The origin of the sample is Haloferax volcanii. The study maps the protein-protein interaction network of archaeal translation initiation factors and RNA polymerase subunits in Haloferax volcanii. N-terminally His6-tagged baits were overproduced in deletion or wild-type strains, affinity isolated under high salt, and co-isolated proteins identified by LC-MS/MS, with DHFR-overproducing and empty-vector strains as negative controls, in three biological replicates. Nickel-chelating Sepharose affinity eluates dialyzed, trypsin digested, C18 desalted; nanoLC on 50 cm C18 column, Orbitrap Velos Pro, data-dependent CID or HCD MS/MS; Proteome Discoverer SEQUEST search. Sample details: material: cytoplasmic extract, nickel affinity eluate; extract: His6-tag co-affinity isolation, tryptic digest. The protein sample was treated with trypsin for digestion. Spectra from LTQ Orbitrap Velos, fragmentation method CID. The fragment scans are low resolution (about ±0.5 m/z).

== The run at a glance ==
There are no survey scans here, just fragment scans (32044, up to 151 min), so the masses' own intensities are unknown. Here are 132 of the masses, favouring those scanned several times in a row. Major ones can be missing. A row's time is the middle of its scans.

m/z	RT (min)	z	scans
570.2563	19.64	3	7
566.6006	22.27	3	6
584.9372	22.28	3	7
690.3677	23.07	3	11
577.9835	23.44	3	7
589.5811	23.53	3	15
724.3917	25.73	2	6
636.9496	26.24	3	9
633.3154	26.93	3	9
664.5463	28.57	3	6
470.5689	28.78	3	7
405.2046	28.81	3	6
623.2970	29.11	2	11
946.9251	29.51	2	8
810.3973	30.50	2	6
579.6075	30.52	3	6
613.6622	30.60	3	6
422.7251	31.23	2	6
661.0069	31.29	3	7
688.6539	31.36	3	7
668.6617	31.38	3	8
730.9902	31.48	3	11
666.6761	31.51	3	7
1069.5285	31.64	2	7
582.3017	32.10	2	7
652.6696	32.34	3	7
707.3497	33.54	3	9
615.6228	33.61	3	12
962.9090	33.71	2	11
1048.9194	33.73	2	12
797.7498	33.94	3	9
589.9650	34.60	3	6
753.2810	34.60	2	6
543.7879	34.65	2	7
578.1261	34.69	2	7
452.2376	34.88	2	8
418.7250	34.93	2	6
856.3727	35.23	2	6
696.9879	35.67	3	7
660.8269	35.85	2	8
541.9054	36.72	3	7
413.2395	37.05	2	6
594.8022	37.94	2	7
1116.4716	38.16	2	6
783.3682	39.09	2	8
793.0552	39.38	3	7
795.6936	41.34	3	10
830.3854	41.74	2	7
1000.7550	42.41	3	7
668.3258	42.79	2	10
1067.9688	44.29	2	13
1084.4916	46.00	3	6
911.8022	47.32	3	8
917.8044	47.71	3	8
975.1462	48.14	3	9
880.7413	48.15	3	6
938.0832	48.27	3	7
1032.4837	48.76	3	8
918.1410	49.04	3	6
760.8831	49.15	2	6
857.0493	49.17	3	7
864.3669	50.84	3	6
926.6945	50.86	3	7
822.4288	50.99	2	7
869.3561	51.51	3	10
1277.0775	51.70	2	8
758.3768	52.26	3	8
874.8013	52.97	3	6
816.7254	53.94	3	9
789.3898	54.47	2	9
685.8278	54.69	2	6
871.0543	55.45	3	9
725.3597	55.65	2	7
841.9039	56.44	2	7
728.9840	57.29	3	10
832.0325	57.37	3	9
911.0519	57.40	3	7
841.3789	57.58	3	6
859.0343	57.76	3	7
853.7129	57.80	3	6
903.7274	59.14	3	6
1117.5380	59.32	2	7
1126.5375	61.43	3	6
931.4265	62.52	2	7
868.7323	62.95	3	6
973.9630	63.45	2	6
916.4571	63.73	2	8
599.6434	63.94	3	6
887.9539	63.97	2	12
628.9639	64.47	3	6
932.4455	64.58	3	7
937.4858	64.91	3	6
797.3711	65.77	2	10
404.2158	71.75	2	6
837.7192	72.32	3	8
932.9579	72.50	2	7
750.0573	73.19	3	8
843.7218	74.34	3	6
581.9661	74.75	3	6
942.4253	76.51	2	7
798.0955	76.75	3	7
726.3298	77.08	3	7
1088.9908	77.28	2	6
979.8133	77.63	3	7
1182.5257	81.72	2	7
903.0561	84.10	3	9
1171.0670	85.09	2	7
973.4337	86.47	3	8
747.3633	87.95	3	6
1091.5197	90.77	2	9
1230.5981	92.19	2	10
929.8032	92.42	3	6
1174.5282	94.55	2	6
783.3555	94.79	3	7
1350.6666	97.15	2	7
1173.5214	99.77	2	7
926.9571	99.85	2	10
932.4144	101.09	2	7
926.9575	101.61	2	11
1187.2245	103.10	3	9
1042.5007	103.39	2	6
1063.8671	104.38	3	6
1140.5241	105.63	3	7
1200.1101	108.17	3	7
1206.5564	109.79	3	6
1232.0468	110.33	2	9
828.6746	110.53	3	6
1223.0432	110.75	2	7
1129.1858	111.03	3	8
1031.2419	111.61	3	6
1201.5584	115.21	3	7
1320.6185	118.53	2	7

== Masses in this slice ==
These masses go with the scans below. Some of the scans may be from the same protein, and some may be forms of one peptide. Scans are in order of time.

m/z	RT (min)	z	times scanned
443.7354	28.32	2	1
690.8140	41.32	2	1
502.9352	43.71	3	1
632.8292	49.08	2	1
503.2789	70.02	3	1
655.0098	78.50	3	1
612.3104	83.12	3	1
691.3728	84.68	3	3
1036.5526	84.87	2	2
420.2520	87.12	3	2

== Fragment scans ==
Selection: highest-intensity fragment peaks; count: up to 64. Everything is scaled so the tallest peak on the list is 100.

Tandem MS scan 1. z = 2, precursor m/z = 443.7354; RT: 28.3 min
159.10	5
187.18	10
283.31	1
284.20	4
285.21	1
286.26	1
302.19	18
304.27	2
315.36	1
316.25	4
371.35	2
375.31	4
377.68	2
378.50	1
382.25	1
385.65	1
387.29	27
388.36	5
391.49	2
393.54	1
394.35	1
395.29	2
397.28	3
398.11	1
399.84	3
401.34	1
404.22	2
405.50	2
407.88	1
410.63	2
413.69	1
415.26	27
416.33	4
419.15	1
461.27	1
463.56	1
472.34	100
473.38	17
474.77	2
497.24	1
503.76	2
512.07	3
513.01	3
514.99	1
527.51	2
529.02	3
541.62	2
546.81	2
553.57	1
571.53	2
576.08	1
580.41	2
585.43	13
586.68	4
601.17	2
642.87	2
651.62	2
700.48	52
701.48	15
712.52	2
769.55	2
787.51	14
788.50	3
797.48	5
Likeliest peptide: VSDLPAER
Reliability: 99%
Ion assignments:
159.10	5	a2
187.18	10	b2
283.31	1	n/a
284.20	4	b3-H2O
285.21	1	n/a
286.26	1	n/a
302.19	18	b3
304.27	2	n/a
315.36	1	n/a
316.25	4	n/a
371.35	2	n/a
375.31	4	y3
377.68	2	n/a
378.50	1	n/a
382.25	1	n/a
385.65	1	n/a
387.29	27	a4
388.36	5	n/a
391.49	2	n/a
393.54	1	n/a
394.35	1	n/a
395.29	2	n/a
397.28	3	b4-H2O
398.11	1	n/a
399.84	3	n/a
401.34	1	n/a
404.22	2	n/a
405.50	2	n/a
407.88	1	n/a
410.63	2	n/a
413.69	1	n/a
415.26	27	b4
416.33	4	b4 13C
419.15	1	n/a
461.27	1	n/a
463.56	1	n/a
472.34	100	y4
473.38	17	y4 13C
474.77	2	n/a
497.24	1	n/a
503.76	2	n/a
512.07	3	n/a
513.01	3	n/a
514.99	1	n/a
527.51	2	n/a
529.02	3	n/a
541.62	2	n/a
546.81	2	n/a
553.57	1	n/a
571.53	2	n/a
576.08	1	n/a
580.41	2	n/a
585.43	13	y5
586.68	4	n/a
601.17	2	n/a
642.87	2	n/a
651.62	2	n/a
700.48	52	y6
701.48	15	y6 13C
712.52	2	n/a
769.55	2	n/a
787.51	14	y7
788.50	3	y7 13C
797.48	5	n/a

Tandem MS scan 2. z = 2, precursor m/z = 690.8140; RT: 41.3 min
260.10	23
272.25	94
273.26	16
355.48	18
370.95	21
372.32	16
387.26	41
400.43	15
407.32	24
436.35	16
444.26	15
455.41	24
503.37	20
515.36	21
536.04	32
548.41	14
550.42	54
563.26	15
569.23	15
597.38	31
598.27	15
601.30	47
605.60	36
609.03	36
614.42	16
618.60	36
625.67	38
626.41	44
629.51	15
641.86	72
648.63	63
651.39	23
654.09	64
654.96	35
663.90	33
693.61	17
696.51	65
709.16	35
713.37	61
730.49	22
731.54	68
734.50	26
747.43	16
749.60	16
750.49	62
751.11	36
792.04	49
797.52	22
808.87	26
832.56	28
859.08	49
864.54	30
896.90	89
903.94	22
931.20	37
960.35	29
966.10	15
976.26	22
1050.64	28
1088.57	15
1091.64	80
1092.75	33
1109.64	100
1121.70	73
Likeliest peptide: QMAGENVTYDPR
Reliability: 99%
Ion assignments:
260.10	23	b2
272.25	94	y2
273.26	16	n/a
355.48	18	n/a
370.95	21	n/a
372.32	16	n/a
387.26	41	y3
400.43	15	n/a
407.32	24	n/a
436.35	16	n/a
444.26	15	n/a
455.41	24	n/a
503.37	20	n/a
515.36	21	n/a
536.04	32	n/a
548.41	14	n/a
550.42	54	y4
563.26	15	n/a
569.23	15	n/a
597.38	31	n/a
598.27	15	n/a
601.30	47	n/a
605.60	36	n/a
609.03	36	n/a
614.42	16	b6-NH3
618.60	36	n/a
625.67	38	n/a
626.41	44	n/a
629.51	15	n/a
641.86	72	n/a
648.63	63	n/a
651.39	23	y5
654.09	64	n/a
654.96	35	n/a
663.90	33	n/a
693.61	17	n/a
696.51	65	n/a
709.16	35	n/a
713.37	61	n/a
730.49	22	b7
731.54	68	n/a
734.50	26	n/a
747.43	16	n/a
749.60	16	n/a
750.49	62	y6
751.11	36	n/a
792.04	49	n/a
797.52	22	n/a
808.87	26	n/a
832.56	28	n/a
859.08	49	n/a
864.54	30	y7
896.90	89	n/a
903.94	22	n/a
931.20	37	n/a
960.35	29	n/a
966.10	15	n/a
976.26	22	n/a
1050.64	28	y9
1088.57	15	n/a
1091.64	80	n/a
1092.75	33	n/a
1109.64	100	b10
1121.70	73	y10

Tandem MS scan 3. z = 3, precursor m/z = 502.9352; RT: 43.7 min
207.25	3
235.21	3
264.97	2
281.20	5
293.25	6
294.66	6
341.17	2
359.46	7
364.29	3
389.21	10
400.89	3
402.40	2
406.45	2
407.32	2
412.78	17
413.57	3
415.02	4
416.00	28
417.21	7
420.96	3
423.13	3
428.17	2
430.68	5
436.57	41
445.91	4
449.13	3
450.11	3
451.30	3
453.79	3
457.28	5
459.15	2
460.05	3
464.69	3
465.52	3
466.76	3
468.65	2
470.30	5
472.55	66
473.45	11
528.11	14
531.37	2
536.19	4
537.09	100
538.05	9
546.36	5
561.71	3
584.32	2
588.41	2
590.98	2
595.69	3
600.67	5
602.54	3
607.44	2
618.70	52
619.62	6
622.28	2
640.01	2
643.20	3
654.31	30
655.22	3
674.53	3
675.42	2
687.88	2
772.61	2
Likeliest peptide: EAAYEIIERKER
Reliability: 99%
Ion assignments:
207.25	3	n/a
235.21	3	n/a
264.97	2	n/a
281.20	5	n/a
293.25	6	n/a
294.66	6	n/a
341.17	2	n/a
359.46	7	n/a
364.29	3	n/a
389.21	10	n/a
400.89	3	n/a
402.40	2	n/a
406.45	2	n/a
407.32	2	n/a
412.78	17	y9+++
413.57	3	n/a
415.02	4	n/a
416.00	28	y6++
417.21	7	n/a
420.96	3	n/a
423.13	3	n/a
428.17	2	n/a
430.68	5	n/a
436.57	41	y10+++
445.91	4	n/a
449.13	3	n/a
450.11	3	n/a
451.30	3	n/a
453.79	3	n/a
457.28	5	n/a
459.15	2	n/a
460.05	3	n/a
464.69	3	n/a
465.52	3	n/a
466.76	3	n/a
468.65	2	n/a
470.30	5	n/a
472.55	66	y7++
473.45	11	n/a
528.11	14	y8-H2O++ or y8-NH3++
531.37	2	n/a
536.19	4	n/a
537.09	100	y8++
538.05	9	n/a
546.36	5	n/a
561.71	3	n/a
584.32	2	n/a
588.41	2	y4
590.98	2	n/a
595.69	3	n/a
600.67	5	n/a
602.54	3	n/a
607.44	2	n/a
618.70	52	y9++
619.62	6	n/a
622.28	2	n/a
640.01	2	n/a
643.20	3	n/a
654.31	30	y10++
655.22	3	n/a
674.53	3	n/a
675.42	2	n/a
687.88	2	n/a
772.61	2	n/a

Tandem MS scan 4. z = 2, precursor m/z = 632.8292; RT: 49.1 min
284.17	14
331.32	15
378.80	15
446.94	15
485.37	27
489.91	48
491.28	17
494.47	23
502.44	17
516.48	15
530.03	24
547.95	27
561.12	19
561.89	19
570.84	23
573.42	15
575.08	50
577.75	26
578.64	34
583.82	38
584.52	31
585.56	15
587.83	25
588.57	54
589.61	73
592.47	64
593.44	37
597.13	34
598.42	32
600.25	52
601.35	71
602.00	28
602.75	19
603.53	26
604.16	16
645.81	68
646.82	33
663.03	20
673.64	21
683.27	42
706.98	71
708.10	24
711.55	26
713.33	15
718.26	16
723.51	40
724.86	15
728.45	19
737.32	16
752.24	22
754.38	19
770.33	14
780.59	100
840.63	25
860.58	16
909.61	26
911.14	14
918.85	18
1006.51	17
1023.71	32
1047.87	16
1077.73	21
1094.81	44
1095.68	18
Likeliest peptide: AVANETNASFIK
Reliability: 99%
Ion assignments:
284.17	14	n/a
331.32	15	n/a
378.80	15	n/a
446.94	15	n/a
485.37	27	b5
489.91	48	n/a
491.28	17	n/a
494.47	23	y4
502.44	17	n/a
516.48	15	n/a
530.03	24	n/a
547.95	27	y10++
561.12	19	n/a
561.89	19	n/a
570.84	23	n/a
573.42	15	n/a
575.08	50	n/a
577.75	26	n/a
578.64	34	n/a
583.82	38	n/a
584.52	31	n/a
585.56	15	n/a
587.83	25	n/a
588.57	54	n/a
589.61	73	n/a
592.47	64	n/a
593.44	37	n/a
597.13	34	n/a
598.42	32	n/a
600.25	52	n/a
601.35	71	n/a
602.00	28	n/a
602.75	19	n/a
603.53	26	n/a
604.16	16	n/a
645.81	68	n/a
646.82	33	n/a
663.03	20	n/a
673.64	21	n/a
683.27	42	n/a
706.98	71	n/a
708.10	24	n/a
711.55	26	n/a
713.33	15	n/a
718.26	16	n/a
723.51	40	n/a
724.86	15	n/a
728.45	19	n/a
737.32	16	n/a
752.24	22	n/a
754.38	19	n/a
770.33	14	n/a
780.59	100	y7
840.63	25	b9-H2O
860.58	16	n/a
909.61	26	y8
911.14	14	n/a
918.85	18	n/a
1006.51	17	n/a
1023.71	32	y9
1047.87	16	n/a
1077.73	21	n/a
1094.81	44	y10
1095.68	18	y10 13C

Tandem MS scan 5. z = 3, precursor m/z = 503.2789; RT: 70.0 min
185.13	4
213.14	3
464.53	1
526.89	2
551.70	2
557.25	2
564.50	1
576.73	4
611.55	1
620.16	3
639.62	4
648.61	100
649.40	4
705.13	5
Likeliest peptide: VIGSGTVLDTSRFR
Reliability: 90%
Ion assignments:
185.13	4	a2
213.14	3	b2
464.53	1	n/a
526.89	2	n/a
551.70	2	n/a
557.25	2	n/a
564.50	1	n/a
576.73	4	y10++
611.55	1	n/a
620.16	3	y11++
639.62	4	n/a
648.61	100	y12++
649.40	4	n/a
705.13	5	y13++

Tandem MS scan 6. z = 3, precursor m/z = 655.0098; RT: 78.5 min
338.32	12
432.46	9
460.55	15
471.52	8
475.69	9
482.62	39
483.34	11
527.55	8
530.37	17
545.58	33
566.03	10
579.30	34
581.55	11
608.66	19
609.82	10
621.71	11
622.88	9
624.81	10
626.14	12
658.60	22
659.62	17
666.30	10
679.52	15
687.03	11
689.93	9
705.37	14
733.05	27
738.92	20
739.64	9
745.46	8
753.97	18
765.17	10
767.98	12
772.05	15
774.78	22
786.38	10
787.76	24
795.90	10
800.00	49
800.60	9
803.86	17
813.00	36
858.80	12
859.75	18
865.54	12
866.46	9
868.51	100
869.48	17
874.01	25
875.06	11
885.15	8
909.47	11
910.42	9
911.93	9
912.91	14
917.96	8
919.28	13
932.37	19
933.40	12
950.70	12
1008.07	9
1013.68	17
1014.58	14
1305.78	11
Likeliest peptide: VEEEVREAAYEIIERK
Reliability: 99%
Ion assignments:
338.32	12	n/a
432.46	9	y3
460.55	15	n/a
471.52	8	n/a
475.69	9	n/a
482.62	39	n/a
483.34	11	n/a
527.55	8	y4-H2O
530.37	17	n/a
545.58	33	y4
566.03	10	n/a
579.30	34	y14+++
581.55	11	n/a
608.66	19	n/a
609.82	10	n/a
621.71	11	n/a
622.88	9	n/a
624.81	10	n/a
626.14	12	n/a
658.60	22	y5
659.62	17	n/a
666.30	10	n/a
679.52	15	n/a
687.03	11	n/a
689.93	9	n/a
705.37	14	n/a
733.05	27	n/a
738.92	20	n/a
739.64	9	n/a
745.46	8	n/a
753.97	18	n/a
765.17	10	n/a
767.98	12	n/a
772.05	15	n/a
774.78	22	n/a
786.38	10	n/a
787.76	24	y6
795.90	10	n/a
800.00	49	n/a
800.60	9	n/a
803.86	17	y13++
813.00	36	n/a
858.80	12	n/a
859.75	18	n/a
865.54	12	n/a
866.46	9	n/a
868.51	100	n/a
869.48	17	n/a
874.01	25	n/a
875.06	11	n/a
885.15	8	n/a
909.47	11	n/a
910.42	9	n/a
911.93	9	n/a
912.91	14	n/a
917.96	8	n/a
919.28	13	n/a
932.37	19	n/a
933.40	12	n/a
950.70	12	y7
1008.07	9	n/a
1013.68	17	b9
1014.58	14	n/a
1305.78	11	b11

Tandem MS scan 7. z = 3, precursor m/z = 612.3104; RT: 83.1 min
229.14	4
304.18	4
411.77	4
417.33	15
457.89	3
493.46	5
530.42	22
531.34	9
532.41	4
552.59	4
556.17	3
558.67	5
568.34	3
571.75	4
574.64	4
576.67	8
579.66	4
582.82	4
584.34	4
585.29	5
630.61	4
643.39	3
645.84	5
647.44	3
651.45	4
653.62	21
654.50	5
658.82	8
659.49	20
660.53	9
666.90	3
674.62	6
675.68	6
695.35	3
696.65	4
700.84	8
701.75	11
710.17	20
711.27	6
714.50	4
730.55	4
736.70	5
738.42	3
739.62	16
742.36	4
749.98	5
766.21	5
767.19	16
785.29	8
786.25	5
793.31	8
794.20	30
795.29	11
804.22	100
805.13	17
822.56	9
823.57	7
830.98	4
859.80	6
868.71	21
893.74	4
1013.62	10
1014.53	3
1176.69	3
Against scan 6, the neutral mass is about 128.10 Da lighter. The peaks in common include that scan's b9. Shifted by that mass: scan 6's y3 to 304.18 (y2 here), y4 to 417.33 (y3 here), y5 to 530.42 (y4 here), y6 to 659.49 (y5 here), y7 to 822.56 (y6 here).
Likeliest peptide: VEEEVREAAYEIIER
Reliability: 99%
Ion assignments:
229.14	4	b2
304.18	4	y2
411.77	4	n/a
417.33	15	y3
457.89	3	n/a
493.46	5	n/a
530.42	22	y4
531.34	9	y4 13C
532.41	4	n/a
552.59	4	n/a
556.17	3	n/a
558.67	5	n/a
568.34	3	b5-H2O
571.75	4	n/a
574.64	4	n/a
576.67	8	n/a
579.66	4	n/a
582.82	4	n/a
584.34	4	n/a
585.29	5	n/a
630.61	4	n/a
643.39	3	n/a
645.84	5	n/a
647.44	3	n/a
651.45	4	n/a
653.62	21	b11++
654.50	5	n/a
658.82	8	n/a
659.49	20	y5
660.53	9	y5 13C
666.90	3	n/a
674.62	6	n/a
675.68	6	n/a
695.35	3	n/a
696.65	4	n/a
700.84	8	n/a
701.75	11	n/a
710.17	20	b12++
711.27	6	n/a
714.50	4	a6
730.55	4	n/a
736.70	5	n/a
738.42	3	n/a
739.62	16	y12++
742.36	4	n/a
749.98	5	n/a
766.21	5	n/a
767.19	16	n/a
785.29	8	n/a
786.25	5	n/a
793.31	8	n/a
794.20	30	n/a
795.29	11	n/a
804.22	100	y13++
805.13	17	n/a
822.56	9	y6
823.57	7	n/a
830.98	4	b14++
859.80	6	n/a
868.71	21	y14++
893.74	4	n/a
1013.62	10	b9
1014.53	3	b9 13C
1176.69	3	b10

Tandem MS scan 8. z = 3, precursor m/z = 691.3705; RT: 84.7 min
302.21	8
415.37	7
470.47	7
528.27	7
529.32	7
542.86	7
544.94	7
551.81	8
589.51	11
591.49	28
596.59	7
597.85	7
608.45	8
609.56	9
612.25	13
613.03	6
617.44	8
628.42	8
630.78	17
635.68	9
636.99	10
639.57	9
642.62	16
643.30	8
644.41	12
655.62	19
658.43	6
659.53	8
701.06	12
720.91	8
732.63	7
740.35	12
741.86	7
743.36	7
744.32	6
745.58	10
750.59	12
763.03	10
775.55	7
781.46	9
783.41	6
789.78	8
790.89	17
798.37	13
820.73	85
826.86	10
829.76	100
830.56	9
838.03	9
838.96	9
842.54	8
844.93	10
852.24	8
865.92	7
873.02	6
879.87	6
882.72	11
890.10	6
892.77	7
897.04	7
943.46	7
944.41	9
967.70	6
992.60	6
Likeliest peptide: VSDLPAERVIGSGTVLDTSR
Reliability: 90%
Ion assignments:
302.21	8	b3
415.37	7	b4
470.47	7	n/a
528.27	7	n/a
529.32	7	n/a
542.86	7	n/a
544.94	7	n/a
551.81	8	n/a
589.51	11	n/a
591.49	28	n/a
596.59	7	n/a
597.85	7	n/a
608.45	8	n/a
609.56	9	n/a
612.25	13	n/a
613.03	6	n/a
617.44	8	n/a
628.42	8	n/a
630.78	17	n/a
635.68	9	n/a
636.99	10	n/a
639.57	9	n/a
642.62	16	n/a
643.30	8	n/a
644.41	12	n/a
655.62	19	n/a
658.43	6	n/a
659.53	8	n/a
701.06	12	n/a
720.91	8	n/a
732.63	7	n/a
740.35	12	n/a
741.86	7	n/a
743.36	7	n/a
744.32	6	n/a
745.58	10	y14++
750.59	12	n/a
763.03	10	n/a
775.55	7	n/a
781.46	9	n/a
783.41	6	n/a
789.78	8	n/a
790.89	17	n/a
798.37	13	b16++
820.73	85	y16-H2O++
826.86	10	n/a
829.76	100	y16++
830.56	9	n/a
838.03	9	n/a
838.96	9	n/a
842.54	8	n/a
844.93	10	n/a
852.24	8	n/a
865.92	7	n/a
873.02	6	n/a
879.87	6	n/a
882.72	11	n/a
890.10	6	n/a
892.77	7	n/a
897.04	7	n/a
943.46	7	y18++
944.41	9	n/a
967.70	6	b9
992.60	6	y10

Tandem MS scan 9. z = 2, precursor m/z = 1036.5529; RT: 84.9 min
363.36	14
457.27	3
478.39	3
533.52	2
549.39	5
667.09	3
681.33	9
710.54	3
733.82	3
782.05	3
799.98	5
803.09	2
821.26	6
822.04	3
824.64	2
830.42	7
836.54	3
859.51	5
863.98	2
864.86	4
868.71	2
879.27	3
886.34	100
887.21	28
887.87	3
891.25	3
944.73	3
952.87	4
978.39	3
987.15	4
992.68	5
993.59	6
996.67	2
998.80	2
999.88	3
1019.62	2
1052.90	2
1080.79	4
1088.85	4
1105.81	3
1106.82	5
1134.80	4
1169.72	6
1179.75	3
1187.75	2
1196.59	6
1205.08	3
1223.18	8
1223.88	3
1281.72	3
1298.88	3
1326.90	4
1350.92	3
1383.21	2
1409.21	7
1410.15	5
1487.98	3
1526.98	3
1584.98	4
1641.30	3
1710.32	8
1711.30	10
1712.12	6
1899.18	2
Likeliest peptide: VSDLPAERVIGSGTVLDTSR
Reliability: 99%
Ion assignments:
363.36	14	y3
457.27	3	n/a
478.39	3	y4
533.52	2	n/a
549.39	5	n/a
667.09	3	n/a
681.33	9	y13++
710.54	3	n/a
733.82	3	n/a
782.05	3	n/a
799.98	5	n/a
803.09	2	n/a
821.26	6	n/a
822.04	3	n/a
824.64	2	n/a
830.42	7	n/a
836.54	3	n/a
859.51	5	n/a
863.98	2	n/a
864.86	4	n/a
868.71	2	b8
879.27	3	n/a
886.34	100	y17++
887.21	28	n/a
887.87	3	n/a
891.25	3	n/a
944.73	3	n/a
952.87	4	n/a
978.39	3	n/a
987.15	4	y19++
992.68	5	y10
993.59	6	n/a
996.67	2	n/a
998.80	2	n/a
999.88	3	n/a
1019.62	2	n/a
1052.90	2	n/a
1080.79	4	b10
1088.85	4	n/a
1105.81	3	y11
1106.82	5	n/a
1134.80	4	n/a
1169.72	6	n/a
1179.75	3	n/a
1187.75	2	y12-NH3
1196.59	6	n/a
1205.08	3	n/a
1223.18	8	n/a
1223.88	3	n/a
1281.72	3	b13
1298.88	3	n/a
1326.90	4	n/a
1350.92	3	n/a
1383.21	2	n/a
1409.21	7	n/a
1410.15	5	n/a
1487.98	3	n/a
1526.98	3	n/a
1584.98	4	n/a
1641.30	3	n/a
1710.32	8	n/a
1711.30	10	n/a
1712.12	6	n/a
1899.18	2	n/a

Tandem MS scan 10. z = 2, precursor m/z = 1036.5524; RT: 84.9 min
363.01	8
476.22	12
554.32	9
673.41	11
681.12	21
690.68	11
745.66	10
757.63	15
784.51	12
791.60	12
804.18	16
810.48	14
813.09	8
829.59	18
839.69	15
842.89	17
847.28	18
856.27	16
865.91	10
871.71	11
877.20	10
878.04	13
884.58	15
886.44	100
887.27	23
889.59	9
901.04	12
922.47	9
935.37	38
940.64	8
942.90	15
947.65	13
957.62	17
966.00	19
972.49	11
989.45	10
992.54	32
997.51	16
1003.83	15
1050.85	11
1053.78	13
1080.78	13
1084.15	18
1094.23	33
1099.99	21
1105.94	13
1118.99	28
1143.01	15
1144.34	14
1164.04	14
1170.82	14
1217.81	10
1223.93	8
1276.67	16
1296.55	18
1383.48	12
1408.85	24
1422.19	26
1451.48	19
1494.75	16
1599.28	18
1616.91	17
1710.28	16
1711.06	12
The same neutral mass as scan 8, in a different charge state and at about the same time. Shared peaks include scan 8's y10, y14++ and y16++.
Likeliest peptide: VSDLPAERVIGSGTVLDTSR
Reliability: 99%
Ion assignments:
363.01	8	y3
476.22	12	n/a
554.32	9	n/a
673.41	11	y6-NH3
681.12	21	y13++
690.68	11	n/a
745.66	10	y14++
757.63	15	n/a
784.51	12	n/a
791.60	12	y7
804.18	16	n/a
810.48	14	n/a
813.09	8	n/a
829.59	18	y16++
839.69	15	n/a
842.89	17	n/a
847.28	18	n/a
856.27	16	n/a
865.91	10	n/a
871.71	11	n/a
877.20	10	n/a
878.04	13	n/a
884.58	15	n/a
886.44	100	y17++
887.27	23	n/a
889.59	9	n/a
901.04	12	n/a
922.47	9	n/a
935.37	38	y9
940.64	8	n/a
942.90	15	n/a
947.65	13	n/a
957.62	17	n/a
966.00	19	n/a
972.49	11	n/a
989.45	10	n/a
992.54	32	y10
997.51	16	n/a
1003.83	15	n/a
1050.85	11	n/a
1053.78	13	n/a
1080.78	13	b10
1084.15	18	n/a
1094.23	33	n/a
1099.99	21	n/a
1105.94	13	n/a
1118.99	28	n/a
1143.01	15	n/a
1144.34	14	n/a
1164.04	14	n/a
1170.82	14	n/a
1217.81	10	n/a
1223.93	8	n/a
1276.67	16	n/a
1296.55	18	n/a
1383.48	12	n/a
1408.85	24	n/a
1422.19	26	n/a
1451.48	19	n/a
1494.75	16	n/a
1599.28	18	n/a
1616.91	17	n/a
1710.28	16	n/a
1711.06	12	n/a

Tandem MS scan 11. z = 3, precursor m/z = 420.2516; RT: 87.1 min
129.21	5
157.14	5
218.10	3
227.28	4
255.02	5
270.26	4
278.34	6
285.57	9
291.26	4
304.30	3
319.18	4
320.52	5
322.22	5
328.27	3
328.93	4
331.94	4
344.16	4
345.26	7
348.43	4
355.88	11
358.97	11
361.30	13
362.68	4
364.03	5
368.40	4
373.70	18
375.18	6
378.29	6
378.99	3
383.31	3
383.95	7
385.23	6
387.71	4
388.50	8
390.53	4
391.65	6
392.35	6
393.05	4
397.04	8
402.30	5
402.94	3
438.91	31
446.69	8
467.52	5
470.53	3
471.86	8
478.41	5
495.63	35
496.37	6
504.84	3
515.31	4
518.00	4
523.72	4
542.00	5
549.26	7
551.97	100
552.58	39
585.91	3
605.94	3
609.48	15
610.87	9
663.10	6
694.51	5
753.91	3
Likeliest peptide: unidentified

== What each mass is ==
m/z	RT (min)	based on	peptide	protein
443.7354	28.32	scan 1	VSDLPAER	L-lactate dehydrogenase (A0A8T5CVU0)
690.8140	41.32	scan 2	QMAGENVTYDPR	Multicopper oxidase domain-containing protein (A0A558GBA0)
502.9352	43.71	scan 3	EAAYEIIERKER	L-lactate dehydrogenase (A0A8T5CVU0)
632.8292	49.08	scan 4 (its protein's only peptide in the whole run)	AVANETNASFIK	pan2 (rests on one peptide)
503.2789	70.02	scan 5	VIGSGTVLDTSRFR	L-lactate dehydrogenase (A0A8T5CVU0)
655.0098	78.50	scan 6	VEEEVREAAYEIIERK	L-lactate dehydrogenase (A0A8T5CVU0)
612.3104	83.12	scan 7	VEEEVREAAYEIIER	L-lactate dehydrogenase (A0A8T5CVU0)
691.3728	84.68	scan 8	VSDLPAERVIGSGTVLDTSR	L-lactate dehydrogenase (A0A8T5CVU0)
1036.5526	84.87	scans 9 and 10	VSDLPAERVIGSGTVLDTSR	L-lactate dehydrogenase (A0A8T5CVU0)
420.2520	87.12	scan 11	unassigned	-

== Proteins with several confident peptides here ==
- Scans 1, 3, 5, 6, 7, 8, 9 and 10: 6 peptides of L-lactate dehydrogenase (JK351_05490, A0A8T5CVU0). These scans cover residues 138-159 and 218-235 of its 320 residues.